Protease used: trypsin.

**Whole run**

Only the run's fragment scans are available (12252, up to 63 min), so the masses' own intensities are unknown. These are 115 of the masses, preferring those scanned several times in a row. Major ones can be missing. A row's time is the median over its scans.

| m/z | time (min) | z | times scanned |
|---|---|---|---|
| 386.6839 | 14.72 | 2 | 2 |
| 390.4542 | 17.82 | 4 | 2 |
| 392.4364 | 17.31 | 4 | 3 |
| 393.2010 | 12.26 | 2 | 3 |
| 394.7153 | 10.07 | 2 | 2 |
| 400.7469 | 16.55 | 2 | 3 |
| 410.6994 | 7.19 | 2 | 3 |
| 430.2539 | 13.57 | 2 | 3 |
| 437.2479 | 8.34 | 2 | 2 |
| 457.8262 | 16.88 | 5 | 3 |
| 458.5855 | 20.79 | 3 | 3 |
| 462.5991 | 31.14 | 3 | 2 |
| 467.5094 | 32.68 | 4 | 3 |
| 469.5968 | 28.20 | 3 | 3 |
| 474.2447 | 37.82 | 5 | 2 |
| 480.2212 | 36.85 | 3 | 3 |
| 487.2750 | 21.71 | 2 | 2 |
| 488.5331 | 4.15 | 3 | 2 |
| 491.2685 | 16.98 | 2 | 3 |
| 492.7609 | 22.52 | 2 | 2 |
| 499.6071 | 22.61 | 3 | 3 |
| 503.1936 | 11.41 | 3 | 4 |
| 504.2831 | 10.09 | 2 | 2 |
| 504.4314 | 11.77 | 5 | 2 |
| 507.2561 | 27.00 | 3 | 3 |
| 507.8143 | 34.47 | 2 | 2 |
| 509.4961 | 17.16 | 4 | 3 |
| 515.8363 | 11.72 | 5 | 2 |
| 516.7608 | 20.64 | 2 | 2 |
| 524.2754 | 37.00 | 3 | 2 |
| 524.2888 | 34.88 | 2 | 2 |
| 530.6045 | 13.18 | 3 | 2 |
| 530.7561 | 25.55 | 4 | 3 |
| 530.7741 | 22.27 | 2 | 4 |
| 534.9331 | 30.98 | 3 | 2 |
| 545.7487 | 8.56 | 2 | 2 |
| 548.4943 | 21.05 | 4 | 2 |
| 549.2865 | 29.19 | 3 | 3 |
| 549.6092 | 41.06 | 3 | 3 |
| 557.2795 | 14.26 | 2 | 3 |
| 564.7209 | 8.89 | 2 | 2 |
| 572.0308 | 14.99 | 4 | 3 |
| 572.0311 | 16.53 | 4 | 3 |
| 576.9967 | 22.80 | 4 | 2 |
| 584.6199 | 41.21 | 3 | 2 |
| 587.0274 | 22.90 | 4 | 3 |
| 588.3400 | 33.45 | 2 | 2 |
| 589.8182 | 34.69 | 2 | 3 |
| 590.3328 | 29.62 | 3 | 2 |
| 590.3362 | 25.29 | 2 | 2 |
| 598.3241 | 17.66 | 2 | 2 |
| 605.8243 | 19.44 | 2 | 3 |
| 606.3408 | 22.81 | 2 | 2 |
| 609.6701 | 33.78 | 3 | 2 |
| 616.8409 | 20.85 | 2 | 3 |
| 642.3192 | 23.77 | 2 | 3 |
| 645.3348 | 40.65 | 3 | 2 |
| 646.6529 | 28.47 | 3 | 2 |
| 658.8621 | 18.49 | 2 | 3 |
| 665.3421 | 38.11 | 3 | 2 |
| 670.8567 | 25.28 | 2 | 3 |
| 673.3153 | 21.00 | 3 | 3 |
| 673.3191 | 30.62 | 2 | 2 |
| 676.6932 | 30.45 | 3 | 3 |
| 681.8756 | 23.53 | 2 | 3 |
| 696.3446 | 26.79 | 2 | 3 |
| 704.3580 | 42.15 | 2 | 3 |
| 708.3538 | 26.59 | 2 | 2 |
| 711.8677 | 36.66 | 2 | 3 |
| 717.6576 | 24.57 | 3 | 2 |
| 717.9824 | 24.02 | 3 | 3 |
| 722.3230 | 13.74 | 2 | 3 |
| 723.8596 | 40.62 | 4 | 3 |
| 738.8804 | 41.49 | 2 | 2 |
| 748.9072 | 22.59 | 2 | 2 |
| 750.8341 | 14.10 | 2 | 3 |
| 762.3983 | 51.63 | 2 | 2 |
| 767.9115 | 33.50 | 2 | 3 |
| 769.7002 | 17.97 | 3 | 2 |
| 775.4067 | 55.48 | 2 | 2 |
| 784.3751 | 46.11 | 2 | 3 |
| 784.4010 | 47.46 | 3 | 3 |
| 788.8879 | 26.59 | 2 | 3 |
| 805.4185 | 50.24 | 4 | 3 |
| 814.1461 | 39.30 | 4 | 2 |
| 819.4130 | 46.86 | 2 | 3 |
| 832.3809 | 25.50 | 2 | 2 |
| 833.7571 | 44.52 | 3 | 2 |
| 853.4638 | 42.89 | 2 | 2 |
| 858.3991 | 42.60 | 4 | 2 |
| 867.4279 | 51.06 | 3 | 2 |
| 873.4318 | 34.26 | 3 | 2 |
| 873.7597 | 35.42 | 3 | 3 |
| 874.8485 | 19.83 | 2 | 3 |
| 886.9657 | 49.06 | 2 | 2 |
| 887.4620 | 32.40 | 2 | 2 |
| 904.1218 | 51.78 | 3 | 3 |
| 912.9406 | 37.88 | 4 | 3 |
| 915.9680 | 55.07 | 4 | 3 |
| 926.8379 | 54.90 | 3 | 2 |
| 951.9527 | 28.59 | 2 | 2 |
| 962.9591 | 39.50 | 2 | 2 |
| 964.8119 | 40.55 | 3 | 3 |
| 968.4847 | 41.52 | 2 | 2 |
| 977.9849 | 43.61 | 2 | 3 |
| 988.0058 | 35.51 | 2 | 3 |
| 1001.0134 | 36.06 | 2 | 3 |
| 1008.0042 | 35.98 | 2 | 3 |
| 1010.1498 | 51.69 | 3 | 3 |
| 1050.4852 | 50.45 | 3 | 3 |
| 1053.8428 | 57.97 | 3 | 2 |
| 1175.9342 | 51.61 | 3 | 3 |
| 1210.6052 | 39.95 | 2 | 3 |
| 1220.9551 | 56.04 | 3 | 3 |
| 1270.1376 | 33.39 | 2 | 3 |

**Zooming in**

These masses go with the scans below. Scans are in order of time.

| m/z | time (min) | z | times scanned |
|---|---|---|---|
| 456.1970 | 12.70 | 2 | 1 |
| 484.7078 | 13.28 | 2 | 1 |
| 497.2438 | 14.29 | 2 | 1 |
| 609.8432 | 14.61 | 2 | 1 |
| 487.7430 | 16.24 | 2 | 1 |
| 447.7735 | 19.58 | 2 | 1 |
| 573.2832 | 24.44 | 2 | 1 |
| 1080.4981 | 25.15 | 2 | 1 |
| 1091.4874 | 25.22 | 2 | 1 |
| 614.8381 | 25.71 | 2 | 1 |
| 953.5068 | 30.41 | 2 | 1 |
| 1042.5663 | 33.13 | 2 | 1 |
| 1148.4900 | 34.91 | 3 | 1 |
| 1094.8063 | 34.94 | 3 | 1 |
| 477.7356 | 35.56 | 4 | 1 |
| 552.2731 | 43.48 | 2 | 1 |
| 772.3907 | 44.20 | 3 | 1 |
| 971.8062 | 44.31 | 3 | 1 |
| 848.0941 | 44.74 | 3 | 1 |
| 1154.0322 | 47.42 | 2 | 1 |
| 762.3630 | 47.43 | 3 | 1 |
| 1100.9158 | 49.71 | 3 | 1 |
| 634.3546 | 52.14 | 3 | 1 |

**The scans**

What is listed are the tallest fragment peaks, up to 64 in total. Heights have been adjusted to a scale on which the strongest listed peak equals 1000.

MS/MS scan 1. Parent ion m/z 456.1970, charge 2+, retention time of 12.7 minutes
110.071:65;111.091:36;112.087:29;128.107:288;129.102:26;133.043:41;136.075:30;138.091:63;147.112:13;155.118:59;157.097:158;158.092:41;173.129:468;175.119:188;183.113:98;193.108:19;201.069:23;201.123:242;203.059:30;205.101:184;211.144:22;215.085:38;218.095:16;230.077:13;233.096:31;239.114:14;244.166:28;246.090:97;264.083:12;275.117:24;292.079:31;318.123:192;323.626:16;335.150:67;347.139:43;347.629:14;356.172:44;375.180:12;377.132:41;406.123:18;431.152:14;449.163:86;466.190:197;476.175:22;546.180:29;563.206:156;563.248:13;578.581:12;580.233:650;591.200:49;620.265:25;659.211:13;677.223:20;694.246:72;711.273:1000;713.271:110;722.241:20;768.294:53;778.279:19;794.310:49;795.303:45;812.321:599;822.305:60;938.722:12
Proposed sequence: VTMNMC[Carbamidomethyl]R
Assignment confidence: secure
Annotated peaks: 175.119 (y1), 335.150 (y2), 466.190 (y3), 580.233 (y4), 711.273 (y5), 812.321 (y6), 201.123 (b2), 158.092 (y1-17), 318.123 (y2-17), 449.163 (y3-17), 563.206 (y4-17), 694.246 (y5-17), 347.629 (y5-17(2+)), 794.310 (y6-18), 183.113 (b2-18), 173.129 (a2), 205.101 (internal TM-28), 215.085 (internal TM-18), 218.095 (internal MN-28), 233.096 (internal TM), 246.090 (internal MN), 264.083 (internal MC[Carbamidomethyl]-28), 292.079 (internal MC[Carbamidomethyl]), 347.139 (internal TMN), 377.132 (internal MNM), 406.123 (internal NMC[Carbamidomethyl]), 112.087 (imm R-17), 133.043 (imm C(cam))

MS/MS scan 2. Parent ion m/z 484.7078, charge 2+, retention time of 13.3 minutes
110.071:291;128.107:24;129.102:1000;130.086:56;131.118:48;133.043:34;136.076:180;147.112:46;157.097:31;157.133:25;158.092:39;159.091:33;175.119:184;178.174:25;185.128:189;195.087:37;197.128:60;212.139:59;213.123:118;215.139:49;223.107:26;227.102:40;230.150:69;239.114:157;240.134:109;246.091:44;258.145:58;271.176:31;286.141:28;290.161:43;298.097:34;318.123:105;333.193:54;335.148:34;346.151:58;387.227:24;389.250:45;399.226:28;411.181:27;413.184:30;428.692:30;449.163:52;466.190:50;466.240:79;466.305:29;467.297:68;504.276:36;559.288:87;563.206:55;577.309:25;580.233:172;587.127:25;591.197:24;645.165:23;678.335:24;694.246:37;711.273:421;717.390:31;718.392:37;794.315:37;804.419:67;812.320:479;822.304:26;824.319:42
Relative to scan 1, this peptide measures about 57.02 Da heavier. Shared peaks include that scan's y1, y2, y3, y4, y5 and y6. Shifted by that mass: scan 1's b2 to 258.145.
Proposed sequence: [Carbamidomethyl]-VTMNMC[Carbamidomethyl]R
Assignment confidence: probable
Annotated peaks: 175.119 (y1), 335.148 (y2), 466.190 (y3), 580.233 (y4), 711.273 (y5), 812.320 (y6), 157.097 (b1), 258.145 (b2), 158.092 (y1-17), 318.123 (y2-17), 449.163 (y3-17), 563.206 (y4-17), 694.246 (y5-17), 240.134 (b2-18), 129.102 (a1), 230.150 (a2), 246.091 (internal MN), 133.043 (imm C(cam))

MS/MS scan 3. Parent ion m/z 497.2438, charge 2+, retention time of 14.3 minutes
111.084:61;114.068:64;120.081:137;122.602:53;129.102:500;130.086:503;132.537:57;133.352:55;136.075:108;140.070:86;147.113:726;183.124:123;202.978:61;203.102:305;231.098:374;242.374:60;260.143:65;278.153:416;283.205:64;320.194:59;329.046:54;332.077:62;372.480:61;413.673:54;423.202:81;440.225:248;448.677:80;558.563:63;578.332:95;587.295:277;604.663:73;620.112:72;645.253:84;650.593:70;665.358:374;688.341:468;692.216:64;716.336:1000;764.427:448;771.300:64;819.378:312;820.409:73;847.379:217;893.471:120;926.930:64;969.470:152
Proposed sequence: [Delta:H(2)C(2)]-RQEFEMK
Assignment confidence: probable
Annotated peaks: 147.113 (y1), 278.153 (y2), 183.124 (b1), 440.225 (b3), 587.295 (b4), 716.336 (b5), 847.379 (b6), 129.102 (y1-18), 130.086 (y1-17), 260.143 (y2-18), 423.202 (b3-17), 688.341 (a5), 819.378 (a6), 120.081 (imm F)

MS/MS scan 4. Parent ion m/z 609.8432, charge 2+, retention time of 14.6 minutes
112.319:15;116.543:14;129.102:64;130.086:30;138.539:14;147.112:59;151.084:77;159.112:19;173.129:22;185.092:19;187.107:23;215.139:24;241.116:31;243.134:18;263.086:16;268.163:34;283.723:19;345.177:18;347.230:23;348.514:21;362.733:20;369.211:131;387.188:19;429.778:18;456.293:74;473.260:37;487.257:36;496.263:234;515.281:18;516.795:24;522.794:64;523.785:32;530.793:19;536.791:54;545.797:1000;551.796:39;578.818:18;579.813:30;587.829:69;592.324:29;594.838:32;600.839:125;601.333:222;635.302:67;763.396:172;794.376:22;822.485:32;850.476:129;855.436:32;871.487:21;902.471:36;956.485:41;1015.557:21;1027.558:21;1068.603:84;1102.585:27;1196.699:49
Proposed sequence: VSIRPAPETVK + a sodium ion in place of a proton (+21.982 Da) (site open)
Assignment confidence: probable
Annotated peaks: 147.112 (y1), 347.230 (y3), 763.396 (y7), 516.795 (y9(2+)), 187.107 (b2), 456.293 (b4), 487.257 (b9(2+)), 536.791 (b10(2+)), 129.102 (y1-18), 130.086 (y1-17), 902.471 (y8-17), 1015.557 (y9-17), 1102.585 (y10-17), 551.796 (y10-17(2+)), 855.436 (b8-17), 956.485 (b9-17), 159.112 (a2), 600.839 (parent-18(2+)), 601.333 (parent-17(2+))

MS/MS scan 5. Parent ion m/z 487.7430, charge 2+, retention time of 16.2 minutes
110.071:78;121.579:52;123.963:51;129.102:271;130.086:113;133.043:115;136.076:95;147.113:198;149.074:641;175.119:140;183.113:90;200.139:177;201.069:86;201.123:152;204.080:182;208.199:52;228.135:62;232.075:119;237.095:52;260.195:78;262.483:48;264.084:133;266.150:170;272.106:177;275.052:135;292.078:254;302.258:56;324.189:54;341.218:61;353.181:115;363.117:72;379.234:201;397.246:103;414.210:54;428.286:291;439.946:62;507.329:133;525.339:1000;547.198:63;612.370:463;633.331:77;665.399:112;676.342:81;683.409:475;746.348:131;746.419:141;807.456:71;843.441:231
Proposed sequence: MC[Carbamidomethyl]ASPPAIK
Assignment confidence: secure
Annotated peaks: 147.113 (y1), 260.195 (y2), 428.286 (y4), 525.339 (y5), 612.370 (y6), 683.409 (y7), 843.441 (y8), 292.078 (b2), 363.117 (b3), 547.198 (b5), 129.102 (y1-18), 130.086 (y1-17), 665.399 (y7-18), 264.084 (a2), 204.080 (internal C[Carbamidomethyl]A-28), 232.075 (internal C[Carbamidomethyl]A), 266.150 (internal PPA), 353.181 (internal ASPP), 379.234 (internal PPAI), 133.043 (imm C(cam))

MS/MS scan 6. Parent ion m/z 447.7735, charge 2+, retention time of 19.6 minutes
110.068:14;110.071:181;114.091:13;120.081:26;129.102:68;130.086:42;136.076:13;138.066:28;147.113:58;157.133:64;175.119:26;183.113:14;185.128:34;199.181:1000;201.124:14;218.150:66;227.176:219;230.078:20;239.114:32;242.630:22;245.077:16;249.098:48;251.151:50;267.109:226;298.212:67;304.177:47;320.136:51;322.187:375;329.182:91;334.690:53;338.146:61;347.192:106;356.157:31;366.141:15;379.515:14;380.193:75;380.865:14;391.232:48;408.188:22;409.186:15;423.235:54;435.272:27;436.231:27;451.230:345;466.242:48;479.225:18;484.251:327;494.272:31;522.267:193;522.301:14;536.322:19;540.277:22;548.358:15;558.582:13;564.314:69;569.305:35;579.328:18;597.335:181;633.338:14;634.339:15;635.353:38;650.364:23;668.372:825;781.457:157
Proposed sequence: LIALHEAK
Assignment confidence: secure
Annotated peaks: 147.113 (y1), 218.150 (y2), 347.192 (y3), 484.251 (y4), 242.630 (y4(2+)), 597.335 (y5), 668.372 (y6), 334.690 (y6(2+)), 781.457 (y7), 391.232 (y7(2+)), 227.176 (b2), 298.212 (b3), 548.358 (b5), 129.102 (y1-18), 130.086 (y1-17), 201.124 (y2-17), 329.182 (y3-18), 466.242 (y4-18), 579.328 (y5-18), 650.364 (y6-18), 199.181 (a2), 157.133 (internal IA-28), 185.128 (internal IA), 239.114 (internal HE-28), 249.098 (internal HE-18), 251.151 (internal LH), 267.109 (internal HE), 320.136 (internal HEA-18), 322.187 (internal ALH), 338.146 (internal HEA), 380.193 (internal LHE), 435.272 (internal IALH), 451.230 (internal ALHE), 110.071 (imm H)

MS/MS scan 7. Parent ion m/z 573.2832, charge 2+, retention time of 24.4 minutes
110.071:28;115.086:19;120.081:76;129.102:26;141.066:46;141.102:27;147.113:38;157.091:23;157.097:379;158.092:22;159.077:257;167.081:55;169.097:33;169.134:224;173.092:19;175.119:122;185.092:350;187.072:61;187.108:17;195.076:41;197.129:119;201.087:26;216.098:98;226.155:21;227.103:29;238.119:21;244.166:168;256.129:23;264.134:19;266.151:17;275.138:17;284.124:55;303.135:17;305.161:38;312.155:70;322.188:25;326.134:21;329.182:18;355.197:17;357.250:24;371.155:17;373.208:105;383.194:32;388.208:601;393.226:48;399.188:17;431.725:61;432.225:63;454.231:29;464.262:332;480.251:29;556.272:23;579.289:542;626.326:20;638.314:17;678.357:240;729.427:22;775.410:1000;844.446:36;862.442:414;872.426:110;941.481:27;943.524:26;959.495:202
Proposed sequence: DAPSPVDAAFR
Assignment confidence: secure
Annotated peaks: 175.119 (y1), 322.188 (y2), 393.226 (y3), 464.262 (y4), 579.289 (y5), 678.357 (y6), 775.410 (y7), 388.208 (y7(2+)), 862.442 (y8), 431.725 (y8(2+)), 959.495 (y9), 480.251 (y9(2+)), 187.072 (b2), 284.124 (b3), 371.155 (b4), 158.092 (y1-17), 305.161 (y2-17), 941.481 (y9-18), 159.077 (a2), 256.129 (a3), 141.102 (internal AP-28), 157.097 (internal PS-28), 167.081 (internal PS-18), 169.097 (internal AP), 169.134 (internal PV-28), 185.092 (internal PS), 197.129 (internal PV), 312.155 (internal PVD), 383.194 (internal PVDA), 399.188 (internal SPVD), 454.231 (internal PVDAA), 120.081 (imm F), 432.225 (y8(2+) iso1)

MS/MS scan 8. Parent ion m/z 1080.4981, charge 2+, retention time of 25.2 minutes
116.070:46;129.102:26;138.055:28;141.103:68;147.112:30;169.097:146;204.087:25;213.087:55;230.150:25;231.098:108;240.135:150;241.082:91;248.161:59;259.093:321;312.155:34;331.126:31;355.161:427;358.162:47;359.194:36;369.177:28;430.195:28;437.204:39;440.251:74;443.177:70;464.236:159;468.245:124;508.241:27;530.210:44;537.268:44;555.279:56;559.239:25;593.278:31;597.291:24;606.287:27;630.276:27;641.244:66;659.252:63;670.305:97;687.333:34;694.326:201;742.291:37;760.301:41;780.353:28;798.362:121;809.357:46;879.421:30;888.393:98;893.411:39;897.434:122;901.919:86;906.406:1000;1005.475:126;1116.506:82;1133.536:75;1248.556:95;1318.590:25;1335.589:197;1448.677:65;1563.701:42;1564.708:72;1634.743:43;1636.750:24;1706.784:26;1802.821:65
Proposed sequence: EEVPAADLSDQVPDTESETK
Assignment confidence: secure
Annotated peaks: 147.112 (y1), 248.161 (y2), 464.236 (y4), 593.278 (y5), 694.326 (y6), 809.357 (y7), 906.406 (y8), 1005.475 (y9), 1133.536 (y10), 1248.556 (y11), 1335.589 (y12), 1448.677 (y13), 1563.701 (y14), 1634.743 (y15), 1802.821 (y17), 901.919 (y17(2+)), 259.093 (b2), 358.162 (b3), 597.291 (b6), 129.102 (y1-18), 230.150 (y2-18), 359.194 (y3-18), 888.393 (y8-18), 1116.506 (y10-17), 893.411 (y17-17(2+)), 241.082 (b2-18), 437.204 (b4-18), 508.241 (b5-18), 231.098 (a2), 141.103 (internal PA-28), 169.097 (internal PA), 213.087 (internal PD), 240.135 (internal PAA), 312.155 (internal VPD), 331.126 (internal SDQ), 355.161 (internal PAAD), 430.195 (internal SDQV), 443.177 (internal PDTE), 468.245 (internal PAADL), 530.210 (internal PDTES), 555.279 (internal PAADLS), 659.252 (internal PDTESE), 1564.708 (y14 iso1)

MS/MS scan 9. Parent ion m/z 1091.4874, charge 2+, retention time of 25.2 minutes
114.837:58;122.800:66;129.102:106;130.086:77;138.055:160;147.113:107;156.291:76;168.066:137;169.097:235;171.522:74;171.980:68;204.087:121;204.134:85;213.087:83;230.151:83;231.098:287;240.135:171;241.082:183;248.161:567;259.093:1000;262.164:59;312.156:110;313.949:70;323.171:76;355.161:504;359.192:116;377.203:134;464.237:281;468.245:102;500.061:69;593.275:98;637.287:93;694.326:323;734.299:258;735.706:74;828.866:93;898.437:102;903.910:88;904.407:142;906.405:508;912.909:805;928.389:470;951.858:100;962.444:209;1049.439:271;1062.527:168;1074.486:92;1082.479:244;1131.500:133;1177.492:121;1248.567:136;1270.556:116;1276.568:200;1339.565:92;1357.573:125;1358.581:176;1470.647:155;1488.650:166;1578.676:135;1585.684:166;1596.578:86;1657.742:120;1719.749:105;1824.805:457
Compared with scan 8, the neutral mass is about 21.98 Da heavier. Recurring here: scan 8's b2, y1, y2, y4, y5, y6 and y8. Shifted by that mass, divided by the ion's charge: that scan's y12 to 1357.573, y13 to 1470.647, y14 to 1585.684, y17 to 1824.805, y17(2+) to 912.909.
Proposed sequence: EEVPAADLSDQVPDTESETK, carrying a sodium ion in place of a proton (+21.982 Da) at an undetermined site
Assignment confidence: probable
Annotated peaks: 147.113 (y1), 248.161 (y2), 377.203 (y3), 464.237 (y4), 593.275 (y5), 694.326 (y6), 906.405 (y8), 1357.573 (y12), 1470.647 (y13), 1585.684 (y14), 828.866 (y15(2+)), 1824.805 (y17), 912.909 (y17(2+)), 962.444 (y18(2+)), 259.093 (b2), 1049.439 (b10), 1177.492 (b11), 1276.568 (b12), 1488.650 (b14), 129.102 (y1-18), 130.086 (y1-17), 230.151 (y2-18), 359.192 (y3-18), 1339.565 (y12-18), 903.910 (y17-18(2+)), 241.082 (b2-18), 231.098 (a2), 1248.567 (a12), 1082.479 (parent-18(2+)), 169.097 (internal PA), 213.087 (internal PD), 240.135 (internal PAA), 312.156 (internal VPD), 355.161 (internal PAAD), 468.245 (internal PAADL), 904.407 (y17-18(2+) iso1), 1358.581 (y12 iso1)

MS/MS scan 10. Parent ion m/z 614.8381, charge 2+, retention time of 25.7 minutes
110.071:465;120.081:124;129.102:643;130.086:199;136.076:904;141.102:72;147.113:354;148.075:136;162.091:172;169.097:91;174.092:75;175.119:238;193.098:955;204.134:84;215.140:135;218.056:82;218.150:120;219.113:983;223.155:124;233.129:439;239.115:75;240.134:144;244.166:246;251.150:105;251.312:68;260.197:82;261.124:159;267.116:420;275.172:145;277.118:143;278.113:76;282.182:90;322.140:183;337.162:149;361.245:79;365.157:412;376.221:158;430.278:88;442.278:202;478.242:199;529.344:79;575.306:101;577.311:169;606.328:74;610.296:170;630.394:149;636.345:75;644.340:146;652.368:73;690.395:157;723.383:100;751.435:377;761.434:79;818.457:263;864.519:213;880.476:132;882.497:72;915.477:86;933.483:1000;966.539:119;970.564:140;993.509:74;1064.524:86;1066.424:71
Proposed sequence: no peptide assigned
Part of the spectrum fits: YMDGMTVGVVR (2+, m/z 614.30): 175.119 (y1), 430.278 (y4), 529.344 (y5), 630.394 (y6), 761.434 (y7), 818.457 (y8), 933.483 (y9), 1064.524 (y10)

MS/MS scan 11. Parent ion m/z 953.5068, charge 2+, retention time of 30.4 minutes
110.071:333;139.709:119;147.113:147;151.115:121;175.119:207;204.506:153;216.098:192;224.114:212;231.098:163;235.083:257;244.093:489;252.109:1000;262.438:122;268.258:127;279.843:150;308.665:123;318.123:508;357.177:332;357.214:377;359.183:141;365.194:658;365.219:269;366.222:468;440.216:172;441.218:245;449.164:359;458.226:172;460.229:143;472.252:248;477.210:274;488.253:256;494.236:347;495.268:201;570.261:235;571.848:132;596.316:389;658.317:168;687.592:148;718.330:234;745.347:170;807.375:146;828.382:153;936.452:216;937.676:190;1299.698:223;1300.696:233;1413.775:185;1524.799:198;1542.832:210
Proposed sequence: NHLELGGLILTSGEHTSK
Assignment confidence: probable
Annotated peaks: 147.113 (y1), 472.252 (y4), 658.317 (y6), 745.347 (y7), 1299.698 (y13), 252.109 (b2), 365.194 (b3), 494.236 (b4), 828.382 (y8-18), 1524.799 (y15-17), 235.083 (b2-17), 477.210 (b4-17), 224.114 (a2), 357.177 (internal ELGG), 110.071 (imm H), 1300.696 (y13 iso1)

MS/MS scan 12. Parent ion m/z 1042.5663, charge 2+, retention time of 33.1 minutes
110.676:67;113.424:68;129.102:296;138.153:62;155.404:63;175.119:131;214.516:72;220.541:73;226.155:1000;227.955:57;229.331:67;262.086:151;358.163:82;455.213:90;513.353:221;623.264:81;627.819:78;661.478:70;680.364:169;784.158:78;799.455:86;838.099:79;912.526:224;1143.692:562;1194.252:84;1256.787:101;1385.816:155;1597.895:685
Proposed sequence: TC[Carbamidomethyl]PKPDELPFSTVVPLKR
Assignment confidence: probable
Annotated peaks: 175.119 (y1), 513.353 (y4), 1143.692 (y10), 1256.787 (y11), 1385.816 (y12), 1597.895 (y14), 799.455 (y14(2+)), 262.086 (b2), 226.155 (internal PK), 358.163 (internal DEL), 455.213 (internal PDEL), 680.364 (internal PKPDEL)

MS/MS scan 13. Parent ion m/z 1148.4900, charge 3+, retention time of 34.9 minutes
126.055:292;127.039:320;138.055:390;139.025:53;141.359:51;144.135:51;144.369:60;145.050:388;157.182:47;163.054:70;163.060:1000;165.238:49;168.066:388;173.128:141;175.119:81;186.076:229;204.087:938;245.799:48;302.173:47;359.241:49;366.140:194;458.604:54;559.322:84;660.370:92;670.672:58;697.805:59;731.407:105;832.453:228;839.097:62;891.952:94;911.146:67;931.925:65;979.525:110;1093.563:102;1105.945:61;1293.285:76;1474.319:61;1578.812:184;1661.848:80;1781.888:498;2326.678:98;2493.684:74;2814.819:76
Proposed sequence: SLGEVN[Glycan:HexNAc2Hex9]FTATAEALR
Assignment confidence: probable
Annotated peaks: 175.119 (y1), 359.241 (y3), 559.322 (y5), 660.370 (y6), 731.407 (y7), 832.453 (y8), 979.525 (y9), 1093.563 (y10), 173.128 (a2), 138.055 (oxonium HexNAc fragment), 168.066 (oxonium HexNAc-2H2O), 186.076 (oxonium HexNAc-H2O), 204.087 (oxonium HexNAc), 366.140 (oxonium HexHexNAc), 1578.812 (Y0), 1781.888 (Y1)

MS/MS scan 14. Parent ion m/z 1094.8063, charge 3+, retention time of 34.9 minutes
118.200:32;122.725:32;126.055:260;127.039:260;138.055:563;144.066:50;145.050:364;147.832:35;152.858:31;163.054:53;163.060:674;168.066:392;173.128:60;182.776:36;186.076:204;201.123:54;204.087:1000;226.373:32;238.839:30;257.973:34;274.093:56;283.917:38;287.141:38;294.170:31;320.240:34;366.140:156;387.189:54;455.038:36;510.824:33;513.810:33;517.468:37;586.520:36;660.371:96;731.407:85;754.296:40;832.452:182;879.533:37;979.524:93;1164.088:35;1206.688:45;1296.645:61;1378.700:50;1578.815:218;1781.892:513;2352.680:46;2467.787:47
Proposed sequence: SLGEVN[Glycan:HexNAc2Hex8]FTATAEALR as its M+1 isotope
Assignment confidence: probable
Annotated peaks: 660.371 (y6), 731.407 (y7), 832.452 (y8), 979.524 (y9), 1378.700 (y13), 201.123 (b2), 387.189 (b4), 173.128 (a2), 138.055 (oxonium HexNAc fragment), 144.066 (oxonium HexNAc fragment), 168.066 (oxonium HexNAc-2H2O), 186.076 (oxonium HexNAc-H2O), 204.087 (oxonium HexNAc), 366.140 (oxonium HexHexNAc), 1578.815 (Y0), 1781.892 (Y1)

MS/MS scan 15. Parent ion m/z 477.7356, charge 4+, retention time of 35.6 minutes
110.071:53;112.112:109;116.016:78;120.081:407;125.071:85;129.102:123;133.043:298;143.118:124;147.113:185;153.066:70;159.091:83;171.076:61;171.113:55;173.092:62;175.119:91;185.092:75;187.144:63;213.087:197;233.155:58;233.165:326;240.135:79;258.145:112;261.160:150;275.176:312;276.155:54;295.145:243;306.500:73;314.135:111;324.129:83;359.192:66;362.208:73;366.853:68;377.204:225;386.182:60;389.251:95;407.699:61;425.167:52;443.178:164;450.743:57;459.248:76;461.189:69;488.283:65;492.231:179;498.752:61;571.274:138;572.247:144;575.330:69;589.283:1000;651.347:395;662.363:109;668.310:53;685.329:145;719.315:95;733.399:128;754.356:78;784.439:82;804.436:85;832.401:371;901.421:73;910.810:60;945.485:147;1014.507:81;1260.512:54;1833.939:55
Proposed sequence: LFTFHADIC[Carbamidomethyl]TLPDTEK
Assignment confidence: secure
Annotated peaks: 147.113 (y1), 276.155 (y2), 377.204 (y3), 492.231 (y4), 589.283 (y5), 295.145 (y5(2+)), 261.160 (b2), 362.208 (b3), 359.192 (b6(2+)), 832.401 (b7), 945.485 (b8), 129.102 (y1-18), 258.145 (y2-18), 571.274 (y5-18), 407.699 (b7-18(2+)), 233.165 (a2), 185.092 (internal PD-28), 213.087 (internal PD), 314.135 (internal PDT), 324.129 (internal HAD), 386.182 (internal TFH), 443.178 (internal PDTE), 110.071 (imm H), 120.081 (imm F), 133.043 (imm C(cam))
Apparently also in the isolation window: AELADQAASWLTR (3+, m/z 477.91): 175.119 (y1), 389.251 (y3), 575.330 (y4), 662.363 (y5), 733.399 (y6), 804.436 (y7)

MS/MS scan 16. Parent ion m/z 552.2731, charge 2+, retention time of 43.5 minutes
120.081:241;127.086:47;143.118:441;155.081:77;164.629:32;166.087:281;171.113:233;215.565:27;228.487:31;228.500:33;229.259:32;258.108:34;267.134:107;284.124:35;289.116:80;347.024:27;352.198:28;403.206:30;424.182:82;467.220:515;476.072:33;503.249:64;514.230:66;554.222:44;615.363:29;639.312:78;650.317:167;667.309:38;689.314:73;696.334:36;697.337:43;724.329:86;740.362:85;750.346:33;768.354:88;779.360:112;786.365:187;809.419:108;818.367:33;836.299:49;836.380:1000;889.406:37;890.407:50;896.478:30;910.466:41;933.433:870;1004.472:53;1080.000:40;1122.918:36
Proposed sequence: no confident match

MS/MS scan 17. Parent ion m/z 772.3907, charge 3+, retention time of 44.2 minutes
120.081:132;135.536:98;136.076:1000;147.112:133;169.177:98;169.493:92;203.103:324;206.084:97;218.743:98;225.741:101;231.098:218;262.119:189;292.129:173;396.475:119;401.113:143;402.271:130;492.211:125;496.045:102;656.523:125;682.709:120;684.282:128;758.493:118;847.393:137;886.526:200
Proposed sequence: TEFNLNQYYQQEELLAAIK
Assignment confidence: probable
Annotated peaks: 147.112 (y1), 402.271 (y4), 886.526 (y8), 231.098 (b2), 492.211 (b4), 847.393 (b7), 203.103 (a2), 262.119 (internal FN), 292.129 (internal QY), 120.081 (imm F), 136.076 (imm Y)

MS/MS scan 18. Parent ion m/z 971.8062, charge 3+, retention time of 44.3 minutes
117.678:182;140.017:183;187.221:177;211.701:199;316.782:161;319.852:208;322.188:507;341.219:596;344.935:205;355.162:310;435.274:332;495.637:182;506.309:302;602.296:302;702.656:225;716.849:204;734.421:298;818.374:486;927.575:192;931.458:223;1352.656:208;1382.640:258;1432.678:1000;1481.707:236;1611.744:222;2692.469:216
Proposed sequence: AIHIALDC[Carbamidomethyl]C[Carbamidomethyl]GLTGVPEQFLTDTC[Carbamidomethyl]PPK
Assignment confidence: probable
Annotated peaks: 341.219 (y3), 602.296 (y5), 818.374 (y7), 931.458 (y8), 1432.678 (y12), 716.849 (y12(2+)), 322.188 (b3), 435.274 (b4), 506.309 (b5), 734.421 (b7), 355.162 (internal PEQ)

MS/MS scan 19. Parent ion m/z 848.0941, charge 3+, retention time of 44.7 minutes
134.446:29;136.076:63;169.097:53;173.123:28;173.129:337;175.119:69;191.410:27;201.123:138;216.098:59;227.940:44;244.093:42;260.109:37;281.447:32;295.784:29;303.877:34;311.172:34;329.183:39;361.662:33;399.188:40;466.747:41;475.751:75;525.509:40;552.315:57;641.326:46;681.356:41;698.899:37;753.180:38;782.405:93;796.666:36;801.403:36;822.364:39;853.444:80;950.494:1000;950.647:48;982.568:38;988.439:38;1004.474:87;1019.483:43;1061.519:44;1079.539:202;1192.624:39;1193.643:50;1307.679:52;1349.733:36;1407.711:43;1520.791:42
Proposed sequence: TVSGNTVEYALTNLEPATEYTLR
Assignment confidence: secure
Annotated peaks: 175.119 (y1), 552.315 (y4), 681.356 (y5), 782.405 (y6), 853.444 (y7), 950.494 (y8), 475.751 (y8(2+)), 1079.539 (y9), 1192.624 (y10), 1407.711 (y12), 1520.791 (y13), 201.123 (b2), 466.747 (y8-18(2+)), 1061.519 (y9-18), 641.326 (b7-18), 1004.474 (b10-18), 173.129 (a2), 169.097 (internal PA), 216.098 (internal NT), 311.172 (internal LTN-18), 329.183 (internal LTN), 399.188 (internal EPAT), 136.076 (imm Y)

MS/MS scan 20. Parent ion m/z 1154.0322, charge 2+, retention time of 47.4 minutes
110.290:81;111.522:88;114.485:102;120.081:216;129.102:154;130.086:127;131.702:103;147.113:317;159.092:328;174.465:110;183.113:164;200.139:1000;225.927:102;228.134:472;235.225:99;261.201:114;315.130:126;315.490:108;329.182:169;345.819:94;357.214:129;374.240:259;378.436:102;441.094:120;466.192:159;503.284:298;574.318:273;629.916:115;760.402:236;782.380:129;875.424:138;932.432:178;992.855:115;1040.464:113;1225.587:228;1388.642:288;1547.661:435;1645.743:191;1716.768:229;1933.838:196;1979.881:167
Proposed sequence: NLTDFAEQYSIQDWAENLK plus a sodium ion in place of a proton (+21.982 Da), site not determined
Assignment confidence: probable
Annotated peaks: 147.113 (y1), 374.240 (y3), 503.284 (y4), 574.318 (y5), 760.402 (y6), 1225.587 (y10), 1388.642 (y11), 1645.743 (y13), 1716.768 (y14), 932.432 (y15(2+)), 1040.464 (y17(2+)), 228.134 (b2), 329.182 (b3), 1547.661 (b13), 1933.838 (b16), 129.102 (y1-18), 130.086 (y1-17), 357.214 (y3-17), 200.139 (a2), 315.130 (internal AEN), 466.192 (internal SIQD[Cation:Na]), 120.081 (imm F), 159.092 (imm W)

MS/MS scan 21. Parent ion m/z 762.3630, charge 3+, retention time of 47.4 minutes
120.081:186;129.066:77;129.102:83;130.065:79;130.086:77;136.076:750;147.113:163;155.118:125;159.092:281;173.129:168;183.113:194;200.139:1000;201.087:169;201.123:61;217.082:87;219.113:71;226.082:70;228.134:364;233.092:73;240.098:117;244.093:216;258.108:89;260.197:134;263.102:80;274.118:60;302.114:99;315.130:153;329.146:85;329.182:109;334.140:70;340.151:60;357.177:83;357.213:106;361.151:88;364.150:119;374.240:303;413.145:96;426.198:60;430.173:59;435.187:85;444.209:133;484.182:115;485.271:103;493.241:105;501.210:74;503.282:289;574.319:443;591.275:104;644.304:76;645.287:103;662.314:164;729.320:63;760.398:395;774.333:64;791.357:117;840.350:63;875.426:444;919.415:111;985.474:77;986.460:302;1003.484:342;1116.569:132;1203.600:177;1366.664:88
Compared with scan 20, the neutral mass is about 21.98 Da lighter. Shared peaks include scan 20's b2, b3, y1, y3, y4, y5 and y6. Shifted by that mass: scan 20's y10 to 1203.600, y11 to 1366.664.
Proposed sequence: NLTDFAEQYSIQDWAENLK
Assignment confidence: secure
Annotated peaks: 147.113 (y1), 260.197 (y2), 374.240 (y3), 503.282 (y4), 574.319 (y5), 760.398 (y6), 875.426 (y7), 1003.484 (y8), 1116.569 (y9), 1203.600 (y10), 1366.664 (y11), 228.134 (b2), 329.182 (b3), 444.209 (b4), 591.275 (b5), 662.314 (b6), 791.357 (b7), 919.415 (b8), 129.102 (y1-18), 130.086 (y1-17), 357.213 (y3-17), 485.271 (y4-18), 985.474 (y8-18), 986.460 (y8-17), 493.241 (y8-18(2+)), 426.198 (b4-18), 644.304 (b6-18), 645.287 (b6-17), 774.333 (b7-17), 200.139 (a2), 173.129 (internal SI-28), 183.113 (internal SI-18), 201.087 (internal AE), 201.123 (internal SI), 217.082 (internal TD), 219.113 (internal FA), 240.098 (internal EQ-18), 244.093 (internal QD), 258.108 (internal EQ), 263.102 (internal DF), 274.118 (internal DW-28), 302.114 (internal DW), 315.130 (internal AEN), 329.146 (internal AEQ), 334.140 (internal DFA), 357.177 (internal IQD), 364.150 (internal TDF), 430.173 (internal QDW), 435.187 (internal TDFA), 501.210 (internal QDWA), 120.081 (imm F), 136.076 (imm Y), 159.092 (imm W)

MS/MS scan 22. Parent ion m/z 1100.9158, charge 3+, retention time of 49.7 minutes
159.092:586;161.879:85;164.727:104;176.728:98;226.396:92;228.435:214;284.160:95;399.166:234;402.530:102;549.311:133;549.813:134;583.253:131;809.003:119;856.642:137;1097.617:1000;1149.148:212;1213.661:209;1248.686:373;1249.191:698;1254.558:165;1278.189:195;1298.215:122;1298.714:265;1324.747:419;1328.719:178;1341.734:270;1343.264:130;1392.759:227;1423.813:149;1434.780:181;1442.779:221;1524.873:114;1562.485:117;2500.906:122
Proposed sequence: ETWTTSVAEVQPSVLQVVNLPLVERPVC[Carbamidomethyl]K and a sodium ion in place of a proton (+21.982 Da), position not fixed by the fragments
Assignment confidence: uncertain
Annotated peaks: 1097.617 (y9), 549.311 (y9(2+)), 1324.747 (y11), 1423.813 (y12), 1248.686 (y22(2+)), 1298.215 (y23(2+)), 1341.734 (y24(2+)), 1442.779 (y26(2+)), 1254.558 (b11), 399.166 (b3-18), 284.160 (internal PSV), 159.092 (imm W), 549.813 (y9(2+) iso1), 1249.191 (y22(2+) iso1), 1298.714 (y23(2+) iso1)

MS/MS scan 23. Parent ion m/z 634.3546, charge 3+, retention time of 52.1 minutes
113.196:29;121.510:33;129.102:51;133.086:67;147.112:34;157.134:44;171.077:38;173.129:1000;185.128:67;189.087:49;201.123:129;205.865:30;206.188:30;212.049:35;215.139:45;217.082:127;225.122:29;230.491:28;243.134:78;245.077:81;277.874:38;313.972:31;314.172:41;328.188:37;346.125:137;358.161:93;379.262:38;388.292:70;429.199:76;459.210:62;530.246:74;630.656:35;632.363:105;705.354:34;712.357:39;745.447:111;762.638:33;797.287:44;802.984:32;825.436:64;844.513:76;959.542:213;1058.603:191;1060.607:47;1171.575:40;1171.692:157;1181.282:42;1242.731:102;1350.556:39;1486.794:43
Proposed sequence: SLTDELALVDVLEDKLK
Assignment confidence: secure
Annotated peaks: 147.112 (y1), 388.292 (y3), 632.363 (y5), 745.447 (y6), 844.513 (y7), 959.542 (y8), 1058.603 (y9), 1171.692 (y10), 1242.731 (y11), 201.123 (b2), 129.102 (y1-18), 712.357 (b7-18), 825.436 (b8-18), 173.129 (a2), 157.134 (internal LA-28), 185.128 (internal LA), 189.087 (internal TD-28), 215.139 (internal LT), 217.082 (internal TD), 225.122 (internal EL-18), 243.134 (internal EL), 245.077 (internal DE), 314.172 (internal ELA), 328.188 (internal LVD), 346.125 (internal TDE), 358.161 (internal DEL), 429.199 (internal DELA), 459.210 (internal LTDE)

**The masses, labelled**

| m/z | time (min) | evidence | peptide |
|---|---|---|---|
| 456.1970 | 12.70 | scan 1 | VTMNMC[Carbamidomethyl]R |
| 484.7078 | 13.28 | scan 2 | [Carbamidomethyl]-VTMNMC[Carbamidomethyl]R |
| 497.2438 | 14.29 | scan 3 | [Delta:H(2)C(2)]-RQEFEMK |
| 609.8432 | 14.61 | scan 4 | VSIRPAPETVK plus a sodium ion in place of a proton (+21.982 Da), site not determined |
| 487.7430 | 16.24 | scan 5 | MC[Carbamidomethyl]ASPPAIK |
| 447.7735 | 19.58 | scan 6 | LIALHEAK |
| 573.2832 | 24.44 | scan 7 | DAPSPVDAAFR |
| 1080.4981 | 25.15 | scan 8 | EEVPAADLSDQVPDTESETK |
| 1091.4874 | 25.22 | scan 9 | EEVPAADLSDQVPDTESETK + a sodium ion in place of a proton (+21.982 Da) (site open) |
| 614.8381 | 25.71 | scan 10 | no label |
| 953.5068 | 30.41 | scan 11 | NHLELGGLILTSGEHTSK |
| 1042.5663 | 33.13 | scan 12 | TC[Carbamidomethyl]PKPDELPFSTVVPLKR |
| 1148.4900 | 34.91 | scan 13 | SLGEVN[Glycan:HexNAc2Hex9]FTATAEALR |
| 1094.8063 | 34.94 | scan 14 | SLGEVN[Glycan:HexNAc2Hex8]FTATAEALR as its M+1 isotope |
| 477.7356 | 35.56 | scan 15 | LFTFHADIC[Carbamidomethyl]TLPDTEK |
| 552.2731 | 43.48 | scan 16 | no label |
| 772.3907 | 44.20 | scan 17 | TEFNLNQYYQQEELLAAIK |
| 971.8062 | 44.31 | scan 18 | AIHIALDC[Carbamidomethyl]C[Carbamidomethyl]GLTGVPEQFLTDTC[Carbamidomethyl]PPK |
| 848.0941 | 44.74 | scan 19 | TVSGNTVEYALTNLEPATEYTLR |
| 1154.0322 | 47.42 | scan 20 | NLTDFAEQYSIQDWAENLK, carrying a sodium ion in place of a proton (+21.982 Da) at an undetermined site |
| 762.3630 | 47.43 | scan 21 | NLTDFAEQYSIQDWAENLK |
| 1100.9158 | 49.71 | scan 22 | ETWTTSVAEVQPSVLQVVNLPLVERPVC[Carbamidomethyl]K plus a sodium ion in place of a proton (+21.982 Da), site not determined (only a guess) |
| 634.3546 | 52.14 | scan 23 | SLTDELALVDVLEDKLK |